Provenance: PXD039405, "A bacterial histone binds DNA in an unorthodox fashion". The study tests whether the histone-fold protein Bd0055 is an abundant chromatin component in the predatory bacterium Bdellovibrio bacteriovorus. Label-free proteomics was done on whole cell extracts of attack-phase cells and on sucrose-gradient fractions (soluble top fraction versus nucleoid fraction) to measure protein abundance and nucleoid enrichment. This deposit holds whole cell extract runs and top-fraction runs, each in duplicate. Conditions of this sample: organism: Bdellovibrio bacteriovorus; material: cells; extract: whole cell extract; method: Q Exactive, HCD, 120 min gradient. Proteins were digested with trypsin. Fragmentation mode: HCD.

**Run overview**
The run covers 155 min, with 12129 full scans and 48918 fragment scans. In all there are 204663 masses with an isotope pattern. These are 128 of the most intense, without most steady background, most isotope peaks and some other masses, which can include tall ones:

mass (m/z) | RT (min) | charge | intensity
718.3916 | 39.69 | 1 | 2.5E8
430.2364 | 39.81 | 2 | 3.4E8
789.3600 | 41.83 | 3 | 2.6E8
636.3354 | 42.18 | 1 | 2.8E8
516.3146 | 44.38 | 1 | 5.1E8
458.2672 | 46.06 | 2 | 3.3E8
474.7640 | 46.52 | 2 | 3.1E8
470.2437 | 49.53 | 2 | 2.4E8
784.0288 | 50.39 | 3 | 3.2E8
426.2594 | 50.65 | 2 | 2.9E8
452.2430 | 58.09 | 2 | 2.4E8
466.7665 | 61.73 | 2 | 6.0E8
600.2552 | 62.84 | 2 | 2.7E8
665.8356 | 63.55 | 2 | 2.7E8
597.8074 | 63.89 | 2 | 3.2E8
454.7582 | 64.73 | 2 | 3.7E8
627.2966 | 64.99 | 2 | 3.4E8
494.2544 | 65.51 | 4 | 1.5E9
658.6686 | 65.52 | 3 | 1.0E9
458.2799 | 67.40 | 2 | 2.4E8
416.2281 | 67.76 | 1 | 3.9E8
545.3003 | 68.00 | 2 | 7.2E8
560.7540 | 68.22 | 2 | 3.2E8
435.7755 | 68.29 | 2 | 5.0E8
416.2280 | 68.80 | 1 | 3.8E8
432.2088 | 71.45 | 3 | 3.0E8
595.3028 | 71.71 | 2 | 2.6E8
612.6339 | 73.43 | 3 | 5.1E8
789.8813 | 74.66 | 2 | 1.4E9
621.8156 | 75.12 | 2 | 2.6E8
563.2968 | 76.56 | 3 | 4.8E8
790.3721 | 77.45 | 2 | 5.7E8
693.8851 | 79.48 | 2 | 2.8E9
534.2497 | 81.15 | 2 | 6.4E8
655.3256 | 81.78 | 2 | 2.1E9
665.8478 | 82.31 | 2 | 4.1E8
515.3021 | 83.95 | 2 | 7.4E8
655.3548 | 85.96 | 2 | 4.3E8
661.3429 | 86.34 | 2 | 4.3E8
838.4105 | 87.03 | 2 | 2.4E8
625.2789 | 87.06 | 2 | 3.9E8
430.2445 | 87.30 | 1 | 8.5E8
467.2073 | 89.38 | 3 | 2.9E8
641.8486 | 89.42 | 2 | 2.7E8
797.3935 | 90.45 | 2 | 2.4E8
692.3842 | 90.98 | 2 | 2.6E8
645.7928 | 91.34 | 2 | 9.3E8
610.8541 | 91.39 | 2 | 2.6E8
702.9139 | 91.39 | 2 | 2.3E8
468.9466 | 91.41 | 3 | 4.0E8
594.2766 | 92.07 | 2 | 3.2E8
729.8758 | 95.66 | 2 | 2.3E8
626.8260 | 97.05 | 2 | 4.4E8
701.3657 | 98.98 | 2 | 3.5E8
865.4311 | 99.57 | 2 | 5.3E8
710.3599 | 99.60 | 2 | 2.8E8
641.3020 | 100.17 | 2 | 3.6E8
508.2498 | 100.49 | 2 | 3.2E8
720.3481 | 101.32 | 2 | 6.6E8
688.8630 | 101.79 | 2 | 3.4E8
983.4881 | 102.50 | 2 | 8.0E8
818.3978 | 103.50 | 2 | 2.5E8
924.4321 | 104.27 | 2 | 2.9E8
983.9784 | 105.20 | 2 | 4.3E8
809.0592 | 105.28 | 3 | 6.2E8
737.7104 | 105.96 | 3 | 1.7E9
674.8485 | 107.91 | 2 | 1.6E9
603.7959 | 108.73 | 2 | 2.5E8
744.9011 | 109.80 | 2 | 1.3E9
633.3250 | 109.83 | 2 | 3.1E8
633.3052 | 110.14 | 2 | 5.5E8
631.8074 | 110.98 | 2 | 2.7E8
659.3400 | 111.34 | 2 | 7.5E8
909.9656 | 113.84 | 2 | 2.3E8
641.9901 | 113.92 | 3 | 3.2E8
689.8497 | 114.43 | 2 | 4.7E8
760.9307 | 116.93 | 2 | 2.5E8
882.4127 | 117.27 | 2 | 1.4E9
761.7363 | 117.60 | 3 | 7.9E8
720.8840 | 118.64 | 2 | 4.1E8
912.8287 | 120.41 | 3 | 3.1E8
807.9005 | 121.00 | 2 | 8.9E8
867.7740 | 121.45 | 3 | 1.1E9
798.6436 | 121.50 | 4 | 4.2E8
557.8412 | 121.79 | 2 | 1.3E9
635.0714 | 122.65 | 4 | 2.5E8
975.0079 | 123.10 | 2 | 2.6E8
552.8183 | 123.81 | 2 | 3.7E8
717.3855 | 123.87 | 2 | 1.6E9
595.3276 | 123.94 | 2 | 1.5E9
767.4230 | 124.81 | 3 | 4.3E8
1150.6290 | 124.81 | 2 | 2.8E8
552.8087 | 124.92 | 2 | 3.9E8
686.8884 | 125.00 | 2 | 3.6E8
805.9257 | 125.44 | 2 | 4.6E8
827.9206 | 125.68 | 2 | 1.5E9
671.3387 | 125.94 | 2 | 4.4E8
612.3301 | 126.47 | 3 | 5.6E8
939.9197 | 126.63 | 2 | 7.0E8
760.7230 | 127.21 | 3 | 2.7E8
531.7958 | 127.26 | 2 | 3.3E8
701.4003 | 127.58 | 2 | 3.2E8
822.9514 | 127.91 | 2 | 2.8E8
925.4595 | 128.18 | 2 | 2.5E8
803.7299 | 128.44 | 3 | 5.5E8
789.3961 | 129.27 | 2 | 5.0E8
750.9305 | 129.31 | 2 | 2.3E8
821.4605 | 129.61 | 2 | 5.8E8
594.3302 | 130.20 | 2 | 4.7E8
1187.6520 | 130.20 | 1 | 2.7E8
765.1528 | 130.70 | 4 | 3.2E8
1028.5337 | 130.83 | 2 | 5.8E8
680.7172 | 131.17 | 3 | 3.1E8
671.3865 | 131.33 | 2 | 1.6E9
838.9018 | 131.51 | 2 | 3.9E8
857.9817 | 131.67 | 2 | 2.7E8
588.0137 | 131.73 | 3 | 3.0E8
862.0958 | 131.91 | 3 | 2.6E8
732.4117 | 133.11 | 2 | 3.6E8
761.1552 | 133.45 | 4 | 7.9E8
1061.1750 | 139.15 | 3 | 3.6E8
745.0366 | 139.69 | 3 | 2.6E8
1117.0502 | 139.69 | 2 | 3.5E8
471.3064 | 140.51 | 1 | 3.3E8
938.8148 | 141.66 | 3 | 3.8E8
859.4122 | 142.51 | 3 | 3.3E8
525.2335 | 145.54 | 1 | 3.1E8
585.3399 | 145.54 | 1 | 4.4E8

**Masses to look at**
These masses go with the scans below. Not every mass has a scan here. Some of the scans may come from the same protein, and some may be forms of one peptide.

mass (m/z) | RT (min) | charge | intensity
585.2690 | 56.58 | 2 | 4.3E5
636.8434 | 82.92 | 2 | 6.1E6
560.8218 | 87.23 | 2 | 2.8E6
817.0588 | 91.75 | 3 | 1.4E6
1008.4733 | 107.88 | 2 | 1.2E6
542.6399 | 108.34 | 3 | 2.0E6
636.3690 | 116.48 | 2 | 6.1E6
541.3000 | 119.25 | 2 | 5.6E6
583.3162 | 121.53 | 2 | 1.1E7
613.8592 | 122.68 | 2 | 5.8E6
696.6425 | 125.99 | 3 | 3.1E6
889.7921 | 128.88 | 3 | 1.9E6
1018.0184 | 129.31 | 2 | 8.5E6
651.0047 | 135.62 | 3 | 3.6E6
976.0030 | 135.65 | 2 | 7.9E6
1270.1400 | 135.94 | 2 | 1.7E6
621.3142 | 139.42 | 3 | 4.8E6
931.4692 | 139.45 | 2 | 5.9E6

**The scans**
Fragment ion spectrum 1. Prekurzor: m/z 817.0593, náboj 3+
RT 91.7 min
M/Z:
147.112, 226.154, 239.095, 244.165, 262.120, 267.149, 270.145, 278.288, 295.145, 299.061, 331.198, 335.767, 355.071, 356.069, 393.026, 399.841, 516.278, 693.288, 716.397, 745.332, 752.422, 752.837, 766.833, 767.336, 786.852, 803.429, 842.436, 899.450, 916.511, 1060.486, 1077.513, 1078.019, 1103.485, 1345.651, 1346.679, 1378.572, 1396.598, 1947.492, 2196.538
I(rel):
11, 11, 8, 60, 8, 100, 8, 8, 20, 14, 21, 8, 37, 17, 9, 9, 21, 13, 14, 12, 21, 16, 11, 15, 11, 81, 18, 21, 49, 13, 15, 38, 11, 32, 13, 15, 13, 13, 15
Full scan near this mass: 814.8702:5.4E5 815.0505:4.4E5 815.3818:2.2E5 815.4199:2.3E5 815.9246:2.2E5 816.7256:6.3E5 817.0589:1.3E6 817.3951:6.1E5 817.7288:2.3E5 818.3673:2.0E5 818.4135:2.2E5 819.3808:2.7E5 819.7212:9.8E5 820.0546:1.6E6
What each peak is: [(147.112, "y1"), (226.154, "y2-H2O"), (244.165, "y2"), (262.120, "int(FN)"), (267.149, "a2"), (295.145, "b2"), (331.198, "y3"), (516.278, "y5"), (716.397, "y7"), (766.833, "b12^2"), (767.336, "b12^2 isotope"), (803.429, "y8"), (899.450, "y16^2"), (916.511, "y9"), (1077.513, "y19^2"), (1078.019, "y19^2 isotope"), (1103.485, "b9"), (1378.572, "b11-NH3")]
Shortlist:
  FFNNQDSHLYEHLSSIGQSPK via the M+1 peak [near certain, 99%]

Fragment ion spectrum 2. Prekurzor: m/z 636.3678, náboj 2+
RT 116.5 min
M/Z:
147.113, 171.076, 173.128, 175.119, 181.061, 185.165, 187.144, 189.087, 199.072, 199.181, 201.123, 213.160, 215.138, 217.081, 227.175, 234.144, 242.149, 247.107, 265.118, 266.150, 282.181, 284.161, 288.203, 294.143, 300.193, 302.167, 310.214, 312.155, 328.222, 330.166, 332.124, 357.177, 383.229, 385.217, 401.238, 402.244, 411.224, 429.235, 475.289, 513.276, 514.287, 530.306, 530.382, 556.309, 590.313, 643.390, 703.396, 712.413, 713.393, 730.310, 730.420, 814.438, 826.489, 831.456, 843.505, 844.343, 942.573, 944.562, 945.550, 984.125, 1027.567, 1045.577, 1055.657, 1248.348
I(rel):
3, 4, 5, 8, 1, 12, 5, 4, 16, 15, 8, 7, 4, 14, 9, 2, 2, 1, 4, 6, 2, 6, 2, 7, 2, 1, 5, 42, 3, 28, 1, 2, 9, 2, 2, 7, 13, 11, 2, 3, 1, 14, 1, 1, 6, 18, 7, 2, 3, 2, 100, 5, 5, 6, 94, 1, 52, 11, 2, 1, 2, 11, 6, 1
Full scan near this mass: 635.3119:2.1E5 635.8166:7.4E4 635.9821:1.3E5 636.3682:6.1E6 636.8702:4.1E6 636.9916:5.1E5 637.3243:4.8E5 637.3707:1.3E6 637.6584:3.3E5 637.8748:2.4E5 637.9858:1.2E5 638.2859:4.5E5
What each peak is: [(173.128, "int(SI-CO)"), (175.119, "y1"), (185.165, "int(IV-CO)"), (189.087, "a2"), (199.072, "b2-H2O"), (201.123, "int(SI)"), (213.160, "int(IV)"), (217.081, "b2"), (242.149, "int(LQ)"), (282.181, "int(SIV-H2O)"), (288.203, "y2"), (300.193, "int(SIV)"), (302.167, "a3"), (312.155, "b3-H2O"), (330.166, "b3"), (385.217, "y3-NH3"), (401.238, "a4"), (402.244, "y3"), (411.224, "b4-H2O"), (429.235, "b4"), (513.276, "y4-NH3"), (530.306, "y4"), (643.390, "y5"), (712.413, "y6-H2O"), (713.393, "y6-NH3"), (730.420, "y6"), (843.505, "y7"), (942.573, "y8"), (1055.657, "y9")]
Shortlist:
  ESIVISLQNLR [near certain, 99%]
Further peaks fit a co-eluting peptide: ILTLQLDQLSK/2 at m/z 636.38, with y1 147.113, b2 227.175, y2 234.144, b3 328.222, y4 475.289, y5 590.313, y6 703.396, y7 831.456

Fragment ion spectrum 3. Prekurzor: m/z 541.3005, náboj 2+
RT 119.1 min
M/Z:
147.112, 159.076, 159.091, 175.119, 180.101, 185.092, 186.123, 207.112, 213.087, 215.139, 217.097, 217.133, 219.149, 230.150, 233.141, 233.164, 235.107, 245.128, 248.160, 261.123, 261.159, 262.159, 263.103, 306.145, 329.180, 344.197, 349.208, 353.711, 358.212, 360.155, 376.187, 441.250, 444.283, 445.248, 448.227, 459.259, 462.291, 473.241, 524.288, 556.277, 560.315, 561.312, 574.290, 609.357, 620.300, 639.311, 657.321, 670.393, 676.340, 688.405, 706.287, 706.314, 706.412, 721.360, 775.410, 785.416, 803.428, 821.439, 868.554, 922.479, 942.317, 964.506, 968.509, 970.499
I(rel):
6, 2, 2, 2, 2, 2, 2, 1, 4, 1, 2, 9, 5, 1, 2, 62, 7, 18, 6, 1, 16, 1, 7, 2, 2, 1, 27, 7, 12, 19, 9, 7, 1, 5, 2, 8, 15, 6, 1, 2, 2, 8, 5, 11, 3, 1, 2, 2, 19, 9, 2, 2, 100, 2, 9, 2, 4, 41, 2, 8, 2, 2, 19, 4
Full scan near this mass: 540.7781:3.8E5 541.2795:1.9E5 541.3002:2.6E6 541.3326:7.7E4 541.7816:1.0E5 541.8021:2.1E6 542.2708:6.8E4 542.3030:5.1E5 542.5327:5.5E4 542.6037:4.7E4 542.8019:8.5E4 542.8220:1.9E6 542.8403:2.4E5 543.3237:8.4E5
What each peak is: [(147.112, "y1"), (185.092, "int(DP-CO)"), (213.087, "int(DP)"), (215.139, "int(LT)"), (217.133, "int(PF-CO)"), (230.150, "y2-H2O"), (233.164, "a2"), (235.107, "int(FD-CO)"), (245.128, "int(PF)"), (248.160, "y2"), (261.159, "b2"), (263.103, "int(FD)"), (349.208, "y3"), (353.711, "y6^2"), (358.212, "int(PFL)"), (360.155, "int(FDP)"), (376.187, "b3"), (444.283, "y4-H2O"), (445.248, "a4"), (459.259, "int(PFLT)"), (462.291, "y4"), (473.241, "b4"), (609.357, "y5"), (688.405, "y6-H2O"), (706.412, "y6"), (803.428, "y7-H2O"), (821.439, "y7"), (968.509, "y8")]
Shortlist:
  IFDPFLTTK [near certain, 99%]

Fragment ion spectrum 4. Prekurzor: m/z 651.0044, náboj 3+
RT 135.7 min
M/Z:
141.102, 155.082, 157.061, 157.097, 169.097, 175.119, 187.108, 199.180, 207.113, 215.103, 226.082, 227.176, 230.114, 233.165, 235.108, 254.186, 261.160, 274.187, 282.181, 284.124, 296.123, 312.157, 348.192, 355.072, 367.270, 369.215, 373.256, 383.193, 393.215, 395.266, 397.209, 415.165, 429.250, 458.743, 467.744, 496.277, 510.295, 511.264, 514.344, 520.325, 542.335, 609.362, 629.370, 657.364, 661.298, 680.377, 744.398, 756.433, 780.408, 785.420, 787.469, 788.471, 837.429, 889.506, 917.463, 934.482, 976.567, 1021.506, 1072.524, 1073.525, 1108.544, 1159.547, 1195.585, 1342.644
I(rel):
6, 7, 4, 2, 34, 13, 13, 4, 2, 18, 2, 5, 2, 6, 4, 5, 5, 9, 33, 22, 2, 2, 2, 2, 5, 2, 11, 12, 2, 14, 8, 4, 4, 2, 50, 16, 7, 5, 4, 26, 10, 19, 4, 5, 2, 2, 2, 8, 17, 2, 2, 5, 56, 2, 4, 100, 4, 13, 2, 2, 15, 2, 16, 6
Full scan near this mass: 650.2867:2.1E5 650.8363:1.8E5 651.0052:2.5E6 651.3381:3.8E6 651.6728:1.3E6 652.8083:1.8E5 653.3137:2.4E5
What each peak is: [(141.102, "int(PA-CO)"), (155.082, "int(PG)"), (169.097, "int(PA)"), (175.119, "y1"), (187.108, "a2"), (199.180, "int(IL-CO)"), (207.113, "int(FS-CO)"), (215.103, "b2"), (227.176, "int(IL)"), (233.165, "int(LF-CO)"), (235.108, "int(FS)"), (261.160, "int(LF)"), (274.187, "y2"), (282.181, "int(PAI)"), (284.124, "int(DPA)"), (312.157, "b3"), (348.192, "int(LFS)"), (373.256, "y3"), (383.193, "b4"), (395.266, "int(PAIL)"), (397.209, "int(DPAI)"), (415.165, "int(PGEM)"), (458.743, "y8-H2O^2"), (467.744, "y8^2"), (496.277, "b5"), (511.264, "y9^2"), (520.325, "y4"), (542.335, "int(PAILF)"), (609.362, "b6"), (629.370, "int(PAILFS)"), (661.298, "int(PGEMFV)"), (756.433, "b7"), (780.408, "y6"), (837.429, "y7"), (917.463, "y8-NH3"), (934.482, "y8"), (1021.506, "y9"), (1108.544, "y10"), (1195.585, "y11"), (1342.644, "y12")]
Shortlist:
  VDPAILFSSSPGEMFVVR [near certain, 99%]

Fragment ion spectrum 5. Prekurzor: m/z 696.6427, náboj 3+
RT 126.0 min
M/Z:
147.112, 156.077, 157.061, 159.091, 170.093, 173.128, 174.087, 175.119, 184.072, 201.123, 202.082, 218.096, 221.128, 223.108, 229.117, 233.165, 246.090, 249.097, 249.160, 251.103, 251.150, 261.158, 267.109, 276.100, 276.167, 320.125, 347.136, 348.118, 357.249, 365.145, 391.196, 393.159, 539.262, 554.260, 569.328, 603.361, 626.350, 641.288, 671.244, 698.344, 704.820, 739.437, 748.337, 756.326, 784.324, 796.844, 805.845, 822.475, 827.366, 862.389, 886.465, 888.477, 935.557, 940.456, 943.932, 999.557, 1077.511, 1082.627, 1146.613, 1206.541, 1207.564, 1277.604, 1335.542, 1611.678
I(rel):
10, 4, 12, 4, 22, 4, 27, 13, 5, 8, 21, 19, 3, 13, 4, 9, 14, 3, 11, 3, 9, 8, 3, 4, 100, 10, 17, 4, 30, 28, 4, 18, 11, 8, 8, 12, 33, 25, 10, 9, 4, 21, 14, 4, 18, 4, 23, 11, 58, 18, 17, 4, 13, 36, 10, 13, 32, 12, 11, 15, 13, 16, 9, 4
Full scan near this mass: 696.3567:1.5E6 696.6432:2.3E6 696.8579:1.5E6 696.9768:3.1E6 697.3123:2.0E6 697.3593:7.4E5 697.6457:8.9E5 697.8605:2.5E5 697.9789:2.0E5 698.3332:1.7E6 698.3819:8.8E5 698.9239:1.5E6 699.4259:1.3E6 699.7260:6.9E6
What each peak is: [(159.091, "immonium W"), (174.087, "a2"), (175.119, "y1"), (184.072, "b2-H2O"), (201.123, "int(LD-CO)"), (202.082, "b2"), (223.108, "int(SY-CO)"), (229.117, "int(LD)"), (249.097, "int(EH-H2O)"), (251.103, "int(SY)"), (251.150, "int(HL)"), (267.109, "int(EH)"), (276.167, "y2"), (347.136, "b3-H2O"), (348.118, "b3-NH3"), (365.145, "b3"), (391.196, "y3"), (539.262, "y8^2"), (554.260, "y4"), (641.288, "y5"), (704.820, "y11^2"), (748.337, "y12^2"), (796.844, "y13-H2O^2"), (805.845, "y13^2"), (827.366, "y6"), (862.389, "y14^2"), (940.456, "y7"), (943.932, "y15^2"), (1077.511, "y8"), (1206.541, "y9"), (1277.604, "y10")]
Shortlist:
  NSYLDSMAEHLWSYDTR [near certain, 99%]
Further peaks fit a co-eluting peptide: NMFLM(+15.99)LGPDPLK/2 at m/z 696.36, with y1 147.112, b2 246.090, y3 357.249, b3 393.159, y5 569.328, y6 626.350, y7 739.437, y8 886.465, y9 999.557

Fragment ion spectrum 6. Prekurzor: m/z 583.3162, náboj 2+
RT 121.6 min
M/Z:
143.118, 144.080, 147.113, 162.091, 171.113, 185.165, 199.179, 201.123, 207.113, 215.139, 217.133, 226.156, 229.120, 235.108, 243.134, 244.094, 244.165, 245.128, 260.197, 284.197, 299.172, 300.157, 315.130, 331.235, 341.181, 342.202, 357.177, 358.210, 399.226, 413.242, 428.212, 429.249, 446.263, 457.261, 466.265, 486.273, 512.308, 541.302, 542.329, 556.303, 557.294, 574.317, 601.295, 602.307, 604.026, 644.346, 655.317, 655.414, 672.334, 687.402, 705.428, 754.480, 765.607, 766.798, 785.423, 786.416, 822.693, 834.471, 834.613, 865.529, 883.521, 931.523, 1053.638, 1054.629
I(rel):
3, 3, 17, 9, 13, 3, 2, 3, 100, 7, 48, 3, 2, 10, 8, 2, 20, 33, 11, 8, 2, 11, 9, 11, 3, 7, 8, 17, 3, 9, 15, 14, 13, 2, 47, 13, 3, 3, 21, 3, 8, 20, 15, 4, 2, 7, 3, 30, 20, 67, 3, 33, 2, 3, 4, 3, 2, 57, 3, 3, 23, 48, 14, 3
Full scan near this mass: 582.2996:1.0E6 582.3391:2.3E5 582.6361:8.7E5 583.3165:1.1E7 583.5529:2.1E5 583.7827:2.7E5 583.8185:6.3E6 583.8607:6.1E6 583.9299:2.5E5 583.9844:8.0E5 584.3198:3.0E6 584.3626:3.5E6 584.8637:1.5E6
What each peak is: [(147.113, "y1"), (207.113, "a2"), (217.133, "int(FP-CO)"), (235.108, "b2"), (244.094, "int(QD)"), (245.128, "int(FP)"), (260.197, "y2"), (300.157, "int(DAI)"), (315.130, "int(QDA)"), (331.235, "y3"), (357.177, "int(IQD)"), (428.212, "int(IQDA)"), (446.263, "y4"), (457.261, "y8-H2O^2"), (466.265, "y8^2"), (486.273, "int(PFIQ)"), (556.303, "y5-H2O"), (557.294, "y5-NH3"), (574.317, "y5"), (601.295, "int(PFIQD)"), (672.334, "int(PFIQDA)"), (687.402, "y6"), (834.471, "y7"), (931.523, "y8")]
Shortlist:
  SFPFIQDAIK [near certain, 99%]
Further peaks fit a co-eluting peptide: LGLEVLLANPK/2 at m/z 583.86, with b2 171.113, y2 244.165, b3 284.197, y3 358.210, b4 413.242, b5 512.308, y5 542.329, y6 655.414, y7 754.480, y8 883.521

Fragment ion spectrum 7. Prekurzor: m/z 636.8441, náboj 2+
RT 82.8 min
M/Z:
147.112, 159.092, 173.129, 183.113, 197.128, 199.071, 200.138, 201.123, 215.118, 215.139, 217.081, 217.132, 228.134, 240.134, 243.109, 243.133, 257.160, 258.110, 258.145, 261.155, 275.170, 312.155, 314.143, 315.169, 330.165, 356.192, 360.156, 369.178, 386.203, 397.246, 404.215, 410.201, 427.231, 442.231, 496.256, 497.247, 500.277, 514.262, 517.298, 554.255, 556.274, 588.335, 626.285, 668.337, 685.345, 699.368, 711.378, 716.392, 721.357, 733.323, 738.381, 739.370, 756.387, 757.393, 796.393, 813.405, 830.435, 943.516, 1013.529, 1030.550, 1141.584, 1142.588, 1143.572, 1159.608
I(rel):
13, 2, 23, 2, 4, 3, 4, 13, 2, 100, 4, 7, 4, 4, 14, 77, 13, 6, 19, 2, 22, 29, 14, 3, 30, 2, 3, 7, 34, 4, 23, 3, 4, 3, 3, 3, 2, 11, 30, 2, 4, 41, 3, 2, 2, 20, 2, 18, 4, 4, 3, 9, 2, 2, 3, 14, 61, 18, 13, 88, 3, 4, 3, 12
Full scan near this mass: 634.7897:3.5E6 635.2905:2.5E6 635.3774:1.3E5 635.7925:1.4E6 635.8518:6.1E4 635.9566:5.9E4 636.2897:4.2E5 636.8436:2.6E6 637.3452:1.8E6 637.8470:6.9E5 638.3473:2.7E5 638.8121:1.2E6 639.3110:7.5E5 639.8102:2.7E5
What each peak is: [(147.112, "y1"), (173.129, "int(SL-CO)"), (183.113, "int(SL-H2O)"), (199.071, "int(ES-H2O)"), (200.138, "int(LN-CO)"), (201.123, "int(SL)"), (215.139, "a2"), (217.081, "int(ES)"), (228.134, "int(LN)"), (243.109, "int(NQ)"), (243.133, "b2"), (257.160, "y2-H2O"), (258.110, "int(EQ)"), (258.145, "y2-NH3"), (275.170, "y2"), (312.155, "b3-H2O"), (314.143, "int(NQA)"), (330.165, "b3"), (356.192, "int(LNQ)"), (386.203, "y3-H2O"), (404.215, "y3"), (427.231, "int(LNQA)"), (442.231, "int(QALE)"), (517.298, "y4"), (588.335, "y5"), (685.345, "b6"), (699.368, "y6-NH3"), (716.392, "y6"), (738.381, "b7-H2O"), (756.387, "b7"), (813.405, "y7-NH3"), (830.435, "y7"), (943.516, "y8"), (1013.529, "y9-NH3"), (1030.550, "y9"), (1141.584, "y10-H2O"), (1142.588, "y10-H2O isotope")]
Shortlist:
  LESLNQALEQK [near certain, 99%]

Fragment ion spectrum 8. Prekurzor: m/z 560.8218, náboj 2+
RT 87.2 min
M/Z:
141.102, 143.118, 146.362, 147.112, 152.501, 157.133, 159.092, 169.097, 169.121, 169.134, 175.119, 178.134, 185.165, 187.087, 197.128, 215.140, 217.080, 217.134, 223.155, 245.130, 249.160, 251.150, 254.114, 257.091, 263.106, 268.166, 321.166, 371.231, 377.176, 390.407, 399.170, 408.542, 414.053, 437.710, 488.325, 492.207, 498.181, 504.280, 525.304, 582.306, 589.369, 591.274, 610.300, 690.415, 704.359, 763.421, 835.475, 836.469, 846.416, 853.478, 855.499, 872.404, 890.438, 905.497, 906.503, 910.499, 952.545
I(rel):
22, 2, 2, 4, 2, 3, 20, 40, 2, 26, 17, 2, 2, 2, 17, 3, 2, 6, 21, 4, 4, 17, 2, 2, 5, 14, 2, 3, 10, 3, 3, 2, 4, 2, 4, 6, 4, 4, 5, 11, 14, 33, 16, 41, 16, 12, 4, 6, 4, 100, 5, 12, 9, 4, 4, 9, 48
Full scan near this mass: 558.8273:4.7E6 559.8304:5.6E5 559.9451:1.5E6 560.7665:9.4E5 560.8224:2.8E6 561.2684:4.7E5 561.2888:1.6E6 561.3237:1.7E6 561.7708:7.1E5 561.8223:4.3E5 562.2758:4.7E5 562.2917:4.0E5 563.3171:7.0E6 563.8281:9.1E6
What each peak is: [(141.102, "a2"), (169.097, "b2"), (169.134, "int(PV-CO)"), (175.119, "y1"), (197.128, "int(PV)"), (268.166, "b3"), (488.325, "y4"), (525.304, "y9^2"), (589.369, "y5"), (690.415, "y6"), (835.475, "y7-H2O"), (853.478, "y7"), (952.545, "y8")]
Shortlist:
  APVYTTSLLR [near certain, 99%]

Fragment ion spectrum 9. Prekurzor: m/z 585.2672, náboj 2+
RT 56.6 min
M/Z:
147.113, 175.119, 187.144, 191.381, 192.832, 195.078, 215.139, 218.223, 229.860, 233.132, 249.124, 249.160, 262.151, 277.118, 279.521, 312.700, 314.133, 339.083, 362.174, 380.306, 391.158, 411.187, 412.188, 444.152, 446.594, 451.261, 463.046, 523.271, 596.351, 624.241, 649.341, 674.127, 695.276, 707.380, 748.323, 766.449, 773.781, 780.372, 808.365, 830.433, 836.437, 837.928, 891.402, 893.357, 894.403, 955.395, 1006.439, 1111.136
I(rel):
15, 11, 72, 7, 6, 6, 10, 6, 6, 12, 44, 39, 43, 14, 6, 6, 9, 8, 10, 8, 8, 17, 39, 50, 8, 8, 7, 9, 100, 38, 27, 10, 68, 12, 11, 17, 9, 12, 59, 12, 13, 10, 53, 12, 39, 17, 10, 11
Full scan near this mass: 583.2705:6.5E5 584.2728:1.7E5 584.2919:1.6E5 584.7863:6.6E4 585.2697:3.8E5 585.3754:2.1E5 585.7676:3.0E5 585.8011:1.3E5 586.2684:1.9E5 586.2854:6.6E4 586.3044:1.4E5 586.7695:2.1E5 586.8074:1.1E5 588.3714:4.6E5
What each peak is: [(175.119, "y1"), (187.144, "a2"), (215.139, "b2"), (262.151, "y2"), (362.174, "b3"), (624.241, "y5"), (695.276, "y6"), (808.365, "y7"), (891.402, "y8-CH4SO"), (955.395, "y8")]
Shortlist:
  TLM(+15.99)IAC(+57.02)SDSR [near certain, 99%]

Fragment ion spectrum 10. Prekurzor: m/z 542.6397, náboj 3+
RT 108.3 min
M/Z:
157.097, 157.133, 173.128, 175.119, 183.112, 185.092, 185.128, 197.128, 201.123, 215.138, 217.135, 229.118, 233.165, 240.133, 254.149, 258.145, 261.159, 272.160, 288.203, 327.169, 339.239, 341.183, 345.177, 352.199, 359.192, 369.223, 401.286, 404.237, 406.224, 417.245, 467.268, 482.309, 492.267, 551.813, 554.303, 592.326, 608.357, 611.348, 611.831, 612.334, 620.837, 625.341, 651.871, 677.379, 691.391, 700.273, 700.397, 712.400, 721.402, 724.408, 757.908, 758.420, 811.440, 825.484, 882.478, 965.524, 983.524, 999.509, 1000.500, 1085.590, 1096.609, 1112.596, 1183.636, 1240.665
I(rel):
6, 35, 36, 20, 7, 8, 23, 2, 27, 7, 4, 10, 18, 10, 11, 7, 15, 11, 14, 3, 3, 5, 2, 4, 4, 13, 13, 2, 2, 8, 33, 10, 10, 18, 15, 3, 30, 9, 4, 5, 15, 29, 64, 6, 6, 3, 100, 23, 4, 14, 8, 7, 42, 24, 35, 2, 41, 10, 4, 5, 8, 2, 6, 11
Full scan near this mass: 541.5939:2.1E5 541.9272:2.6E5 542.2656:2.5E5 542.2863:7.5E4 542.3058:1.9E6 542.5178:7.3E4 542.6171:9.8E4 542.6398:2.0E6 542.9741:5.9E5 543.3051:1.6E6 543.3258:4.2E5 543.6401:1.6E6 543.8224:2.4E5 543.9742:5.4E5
What each peak is: [(157.133, "a2"), (175.119, "y1"), (185.128, "b2"), (240.133, "int(SLG-H2O)"), (254.149, "b3-H2O"), (258.145, "int(SLG)"), (272.160, "b3"), (288.203, "y2"), (345.177, "int(SLGS)"), (359.192, "int(GSLT)"), (406.224, "y7^2"), (417.245, "y3"), (492.267, "y9^2"), (554.303, "y4"), (592.326, "y11^2"), (611.831, "y12-H2O^2"), (612.334, "y12-H2O^2 isotope"), (620.837, "y12^2"), (625.341, "y5"), (677.379, "y13^2"), (724.408, "y6"), (811.440, "y7"), (882.478, "y8"), (983.524, "y9"), (1096.609, "y10"), (1183.636, "y11"), (1240.665, "y12")]
Shortlist:
  LASLGSLTASVAHEIR via the M+1 peak [near certain, 99%]

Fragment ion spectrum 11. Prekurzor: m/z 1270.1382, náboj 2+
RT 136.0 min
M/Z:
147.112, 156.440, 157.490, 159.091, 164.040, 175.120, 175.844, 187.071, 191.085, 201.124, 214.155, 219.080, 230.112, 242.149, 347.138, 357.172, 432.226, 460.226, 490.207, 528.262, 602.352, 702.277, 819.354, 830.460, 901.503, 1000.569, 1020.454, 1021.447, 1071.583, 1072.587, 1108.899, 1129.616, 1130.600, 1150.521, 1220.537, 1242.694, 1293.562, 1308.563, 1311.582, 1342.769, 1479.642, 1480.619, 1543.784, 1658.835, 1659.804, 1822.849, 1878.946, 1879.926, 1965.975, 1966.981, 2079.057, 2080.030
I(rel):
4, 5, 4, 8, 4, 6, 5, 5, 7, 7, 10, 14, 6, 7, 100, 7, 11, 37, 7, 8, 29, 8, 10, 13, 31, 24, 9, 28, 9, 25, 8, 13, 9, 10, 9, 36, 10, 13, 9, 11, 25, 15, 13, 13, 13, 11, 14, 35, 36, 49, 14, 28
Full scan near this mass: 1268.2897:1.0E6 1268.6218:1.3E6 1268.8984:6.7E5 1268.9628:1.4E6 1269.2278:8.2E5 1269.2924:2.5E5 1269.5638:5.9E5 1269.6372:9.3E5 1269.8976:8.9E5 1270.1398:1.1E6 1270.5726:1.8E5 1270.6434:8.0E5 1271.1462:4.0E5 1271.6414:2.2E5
What each peak is: [(147.112, "y1"), (187.071, "int(AD)"), (191.085, "a2"), (201.124, "int(LS)"), (214.155, "int(QI-CO)"), (219.080, "b2"), (242.149, "int(QI)"), (347.138, "b3"), (432.226, "a4"), (460.226, "b4"), (602.352, "y5"), (830.460, "y7"), (901.503, "y8"), (1000.569, "y9"), (1129.616, "y10"), (1242.694, "y11"), (1658.835, "y15"), (1878.946, "y17"), (1965.975, "y18"), (1966.981, "y18 isotope"), (2079.057, "y19")]
Shortlist:
  SMQILSGYDSDVLEVADINEIVK via the M+1 peak [near certain, 99%]

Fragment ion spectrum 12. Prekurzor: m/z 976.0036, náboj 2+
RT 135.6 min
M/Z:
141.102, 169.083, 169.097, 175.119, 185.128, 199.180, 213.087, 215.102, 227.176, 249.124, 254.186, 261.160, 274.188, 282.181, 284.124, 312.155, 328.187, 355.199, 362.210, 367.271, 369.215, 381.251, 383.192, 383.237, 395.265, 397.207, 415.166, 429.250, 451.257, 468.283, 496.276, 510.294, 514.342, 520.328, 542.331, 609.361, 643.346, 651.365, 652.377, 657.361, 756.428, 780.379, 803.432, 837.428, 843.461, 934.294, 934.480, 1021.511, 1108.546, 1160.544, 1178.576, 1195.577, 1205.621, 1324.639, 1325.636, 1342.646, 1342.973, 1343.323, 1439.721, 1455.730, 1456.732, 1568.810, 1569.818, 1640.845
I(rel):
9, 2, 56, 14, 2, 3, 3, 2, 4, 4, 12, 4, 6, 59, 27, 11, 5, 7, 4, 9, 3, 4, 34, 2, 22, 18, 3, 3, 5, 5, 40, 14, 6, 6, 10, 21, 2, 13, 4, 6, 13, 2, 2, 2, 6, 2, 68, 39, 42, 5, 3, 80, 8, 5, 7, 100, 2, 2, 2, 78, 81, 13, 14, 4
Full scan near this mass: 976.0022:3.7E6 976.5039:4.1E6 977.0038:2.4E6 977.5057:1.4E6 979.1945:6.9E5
Same neutral mass as scan 4, at another charge and at about the same time. The peaks in common include scan 4's y2, y4, y7, y8, y9, y10, y11 and y12.
What each peak is: [(141.102, "int(PA-CO)"), (169.097, "int(PA)"), (175.119, "y1"), (185.128, "int(AI)"), (199.180, "int(IL-CO)"), (213.087, "int(DP)"), (215.102, "b2"), (227.176, "int(IL)"), (261.160, "int(LF)"), (274.188, "y2"), (282.181, "int(PAI)"), (284.124, "int(DPA)"), (312.155, "b3"), (355.199, "a4"), (383.192, "b4"), (395.265, "int(PAIL)"), (397.207, "int(DPAI)"), (415.166, "int(PGEM)"), (468.283, "a5"), (496.276, "b5"), (520.328, "y4"), (542.331, "int(PAILF)"), (609.361, "b6"), (651.365, "y5"), (756.428, "b7"), (837.428, "y7"), (843.461, "b8"), (934.480, "y8"), (1021.511, "y9"), (1108.546, "y10"), (1195.577, "y11"), (1324.639, "y12-H2O"), (1325.636, "y12-H2O isotope"), (1342.646, "y12"), (1455.730, "y13"), (1456.732, "y13 isotope"), (1568.810, "y14"), (1569.818, "y14 isotope")]
Shortlist:
  VDPAILFSSSPGEMFVVR [near certain, 99%]

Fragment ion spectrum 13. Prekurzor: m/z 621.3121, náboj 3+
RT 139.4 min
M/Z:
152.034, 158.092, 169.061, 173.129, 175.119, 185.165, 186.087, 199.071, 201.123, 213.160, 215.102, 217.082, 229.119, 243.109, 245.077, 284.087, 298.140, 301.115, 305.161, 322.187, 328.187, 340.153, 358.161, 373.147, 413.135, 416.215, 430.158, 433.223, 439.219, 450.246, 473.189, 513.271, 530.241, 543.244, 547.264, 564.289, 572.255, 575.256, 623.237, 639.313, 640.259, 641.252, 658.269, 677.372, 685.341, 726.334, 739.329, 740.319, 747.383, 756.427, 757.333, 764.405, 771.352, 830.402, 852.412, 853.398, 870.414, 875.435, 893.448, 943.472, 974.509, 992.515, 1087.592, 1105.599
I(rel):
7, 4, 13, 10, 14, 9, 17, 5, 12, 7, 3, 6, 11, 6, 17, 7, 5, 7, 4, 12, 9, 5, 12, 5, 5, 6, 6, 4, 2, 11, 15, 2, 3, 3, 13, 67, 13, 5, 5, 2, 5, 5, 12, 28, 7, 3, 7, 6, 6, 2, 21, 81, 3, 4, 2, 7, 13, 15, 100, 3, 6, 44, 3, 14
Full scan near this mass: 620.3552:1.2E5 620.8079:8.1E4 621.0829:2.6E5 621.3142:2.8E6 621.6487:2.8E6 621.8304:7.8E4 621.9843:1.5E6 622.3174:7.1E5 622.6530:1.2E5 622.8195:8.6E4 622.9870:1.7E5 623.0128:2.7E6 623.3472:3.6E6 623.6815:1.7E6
What each peak is: [(158.092, "a2"), (169.061, "b2-NH3"), (173.129, "int(SI-CO)"), (175.119, "y1"), (185.165, "int(VL-CO)"), (186.087, "b2"), (199.071, "int(ES-H2O)"), (201.123, "int(SI)"), (213.160, "int(VL)"), (215.102, "int(DV)"), (217.082, "int(ES)"), (229.119, "int(LD)"), (243.109, "int(NQ)"), (245.077, "int(DE)"), (284.087, "b3-NH3"), (301.115, "b3"), (305.161, "y2-NH3"), (322.187, "y2"), (328.187, "int(LDV)"), (340.153, "int(DEL-H2O)"), (358.161, "int(DEL)"), (413.135, "b4-NH3"), (430.158, "b4"), (433.223, "y3-NH3"), (450.246, "y3"), (473.189, "int(DELD)"), (543.244, "b5"), (547.264, "y4-NH3"), (564.289, "y4"), (640.259, "b6-H2O"), (658.269, "b6"), (677.372, "y5"), (739.329, "b7-H2O"), (747.383, "y6-NH3"), (757.333, "b7"), (764.405, "y6"), (852.412, "b8-H2O"), (853.398, "b8-NH3"), (870.414, "b8"), (875.435, "y7-H2O"), (893.448, "y7"), (974.509, "y8-H2O"), (992.515, "y8"), (1087.592, "y9-H2O"), (1105.599, "y9")]
Shortlist:
  GQDELDVLVESINQFR [near certain, 99%]

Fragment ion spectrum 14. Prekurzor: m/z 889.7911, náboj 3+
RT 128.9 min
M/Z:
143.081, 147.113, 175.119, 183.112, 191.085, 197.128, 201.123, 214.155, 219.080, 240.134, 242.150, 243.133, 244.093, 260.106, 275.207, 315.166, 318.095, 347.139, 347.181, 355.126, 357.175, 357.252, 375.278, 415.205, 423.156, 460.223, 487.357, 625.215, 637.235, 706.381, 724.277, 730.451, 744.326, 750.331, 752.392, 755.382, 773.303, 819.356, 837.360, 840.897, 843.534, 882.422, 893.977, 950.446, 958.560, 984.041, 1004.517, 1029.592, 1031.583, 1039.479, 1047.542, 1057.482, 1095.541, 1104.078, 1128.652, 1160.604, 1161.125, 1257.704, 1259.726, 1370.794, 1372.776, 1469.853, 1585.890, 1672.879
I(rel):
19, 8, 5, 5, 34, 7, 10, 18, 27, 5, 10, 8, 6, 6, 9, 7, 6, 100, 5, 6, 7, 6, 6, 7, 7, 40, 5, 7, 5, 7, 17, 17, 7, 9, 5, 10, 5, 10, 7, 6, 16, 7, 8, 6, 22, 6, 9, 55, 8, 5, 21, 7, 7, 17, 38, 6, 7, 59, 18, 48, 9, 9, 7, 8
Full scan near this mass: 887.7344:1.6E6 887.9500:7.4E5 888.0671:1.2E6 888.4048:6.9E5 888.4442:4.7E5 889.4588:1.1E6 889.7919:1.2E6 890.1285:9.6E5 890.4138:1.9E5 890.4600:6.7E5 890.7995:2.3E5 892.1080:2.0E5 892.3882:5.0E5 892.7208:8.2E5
What each peak is: [(147.113, "y1"), (183.112, "int(LS-H2O)"), (191.085, "a2"), (201.123, "int(LS)"), (214.155, "int(QI-CO)"), (219.080, "b2"), (242.150, "int(QI)"), (243.133, "int(LE)"), (244.093, "int(NE)"), (260.106, "int(MQ)"), (275.207, "y2"), (318.095, "int(DSD)"), (347.139, "b3"), (357.175, "int(INE)"), (357.252, "y3-NH3"), (460.223, "b4"), (487.357, "y4"), (730.451, "y6"), (843.534, "y7"), (893.977, "y16^2"), (958.560, "y8"), (1029.592, "y9"), (1047.542, "y19^2"), (1104.078, "y20^2"), (1128.652, "y10"), (1160.604, "y21^2"), (1257.704, "y11"), (1370.794, "y12"), (1469.853, "y13")]
Shortlist:
  SMQILSGYDSDVLEVADINEIVKK via the M+1 peak [near certain, 99%]

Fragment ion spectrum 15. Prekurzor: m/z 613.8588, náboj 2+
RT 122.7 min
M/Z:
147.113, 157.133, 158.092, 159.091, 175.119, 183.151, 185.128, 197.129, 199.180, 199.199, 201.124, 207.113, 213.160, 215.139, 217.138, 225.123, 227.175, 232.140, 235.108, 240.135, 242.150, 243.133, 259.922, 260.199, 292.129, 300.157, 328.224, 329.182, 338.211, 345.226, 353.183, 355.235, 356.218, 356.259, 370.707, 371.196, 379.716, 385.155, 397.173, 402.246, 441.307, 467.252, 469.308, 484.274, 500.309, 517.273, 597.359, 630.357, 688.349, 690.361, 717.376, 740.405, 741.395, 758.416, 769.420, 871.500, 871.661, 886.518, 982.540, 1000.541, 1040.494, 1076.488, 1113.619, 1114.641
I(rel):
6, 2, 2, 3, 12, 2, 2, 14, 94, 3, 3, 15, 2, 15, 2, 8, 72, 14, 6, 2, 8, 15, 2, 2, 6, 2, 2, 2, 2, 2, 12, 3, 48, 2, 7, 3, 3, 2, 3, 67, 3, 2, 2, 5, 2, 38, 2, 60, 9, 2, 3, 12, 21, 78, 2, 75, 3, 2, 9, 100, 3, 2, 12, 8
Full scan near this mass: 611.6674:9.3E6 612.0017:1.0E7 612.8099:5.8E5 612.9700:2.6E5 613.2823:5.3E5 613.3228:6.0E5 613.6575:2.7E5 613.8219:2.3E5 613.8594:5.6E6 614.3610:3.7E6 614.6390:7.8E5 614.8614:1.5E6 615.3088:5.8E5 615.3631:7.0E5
What each peak is: [(158.092, "y1-NH3"), (175.119, "y1"), (199.180, "a2"), (215.139, "int(LE-CO)"), (225.123, "int(LE-H2O)"), (227.175, "b2"), (232.140, "y2"), (242.150, "int(IQ)"), (243.133, "int(LE)"), (328.224, "a3"), (338.211, "b3-H2O"), (345.226, "y3"), (355.235, "int(IQL)"), (356.218, "b3"), (370.707, "y7-H2O^2"), (371.196, "y7-NH3^2"), (402.246, "y4"), (484.274, "int(LEIQ)"), (517.273, "y5"), (597.359, "b5"), (630.357, "y6"), (740.405, "y7-H2O"), (741.395, "y7-NH3"), (758.416, "y7"), (871.500, "y8"), (982.540, "y9-H2O"), (1000.541, "y9"), (1113.619, "y10")]
Shortlist:
  LLEIQLDGLGR [near certain, 99%]

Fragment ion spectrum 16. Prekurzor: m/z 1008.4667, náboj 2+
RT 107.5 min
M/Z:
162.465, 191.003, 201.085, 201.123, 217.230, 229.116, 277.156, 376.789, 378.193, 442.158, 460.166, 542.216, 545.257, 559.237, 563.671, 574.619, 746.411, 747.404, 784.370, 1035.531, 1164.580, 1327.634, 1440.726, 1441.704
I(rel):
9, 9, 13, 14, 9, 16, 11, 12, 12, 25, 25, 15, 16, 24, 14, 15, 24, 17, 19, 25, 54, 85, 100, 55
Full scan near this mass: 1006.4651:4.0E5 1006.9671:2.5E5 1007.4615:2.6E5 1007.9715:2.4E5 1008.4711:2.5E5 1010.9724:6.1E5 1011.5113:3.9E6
What each peak is: -
Shortlist: unassigned

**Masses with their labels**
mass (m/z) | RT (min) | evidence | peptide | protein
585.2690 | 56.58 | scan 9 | TLM(+15.99)IAC(+57.02)SDSR | cah
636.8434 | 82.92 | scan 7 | LESLNQALEQK | histidine kinase (Q6MH15)
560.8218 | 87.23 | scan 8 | APVYTTSLLR | histidine kinase (Q6MH15)
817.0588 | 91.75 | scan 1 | FFNNQDSHLYEHLSSIGQSPK via the M+1 peak | cah
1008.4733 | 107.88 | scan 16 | no label | -
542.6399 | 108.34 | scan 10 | LASLGSLTASVAHEIR via the M+1 peak | histidine kinase (Q6MH15)
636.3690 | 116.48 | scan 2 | ESIVISLQNLR | cah
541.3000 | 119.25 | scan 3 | IFDPFLTTK | histidine kinase (Q6MH15)
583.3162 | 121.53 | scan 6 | SFPFIQDAIK | cah
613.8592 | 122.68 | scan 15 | LLEIQLDGLGR | histidine kinase (Q6MH15)
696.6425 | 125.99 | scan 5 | NSYLDSMAEHLWSYDTR | histidine kinase (Q6MH15)
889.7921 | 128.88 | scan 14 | SMQILSGYDSDVLEVADINEIVKK via the M+1 peak | histidine kinase (Q6MH15)
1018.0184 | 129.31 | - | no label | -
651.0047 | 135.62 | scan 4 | VDPAILFSSSPGEMFVVR | cah
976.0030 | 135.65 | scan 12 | VDPAILFSSSPGEMFVVR | cah
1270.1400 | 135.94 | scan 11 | SMQILSGYDSDVLEVADINEIVK via the M+1 peak | histidine kinase (Q6MH15)
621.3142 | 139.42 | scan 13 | GQDELDVLVESINQFR | histidine kinase (Q6MH15)
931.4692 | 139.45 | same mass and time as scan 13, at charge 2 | GQDELDVLVESINQFR | histidine kinase (Q6MH15)

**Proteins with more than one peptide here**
- Scans 1, 2, 4, 6, 9 and 12: 5 peptides of Carbonic anhydrase (cah, Q6MKW8). These scans cover residues 42-90 and 183-203 of its 245 residues.
- Scans 3, 5, 7, 8, 10, 11, 13, 14 and 15: 9 peptides of histidine kinase (Bd3750, Q6MH15). These scans cover residues 65-92, 212-227, 237-247, 282-297, 339-362, 392-401 and 458-466 of its 515 residues.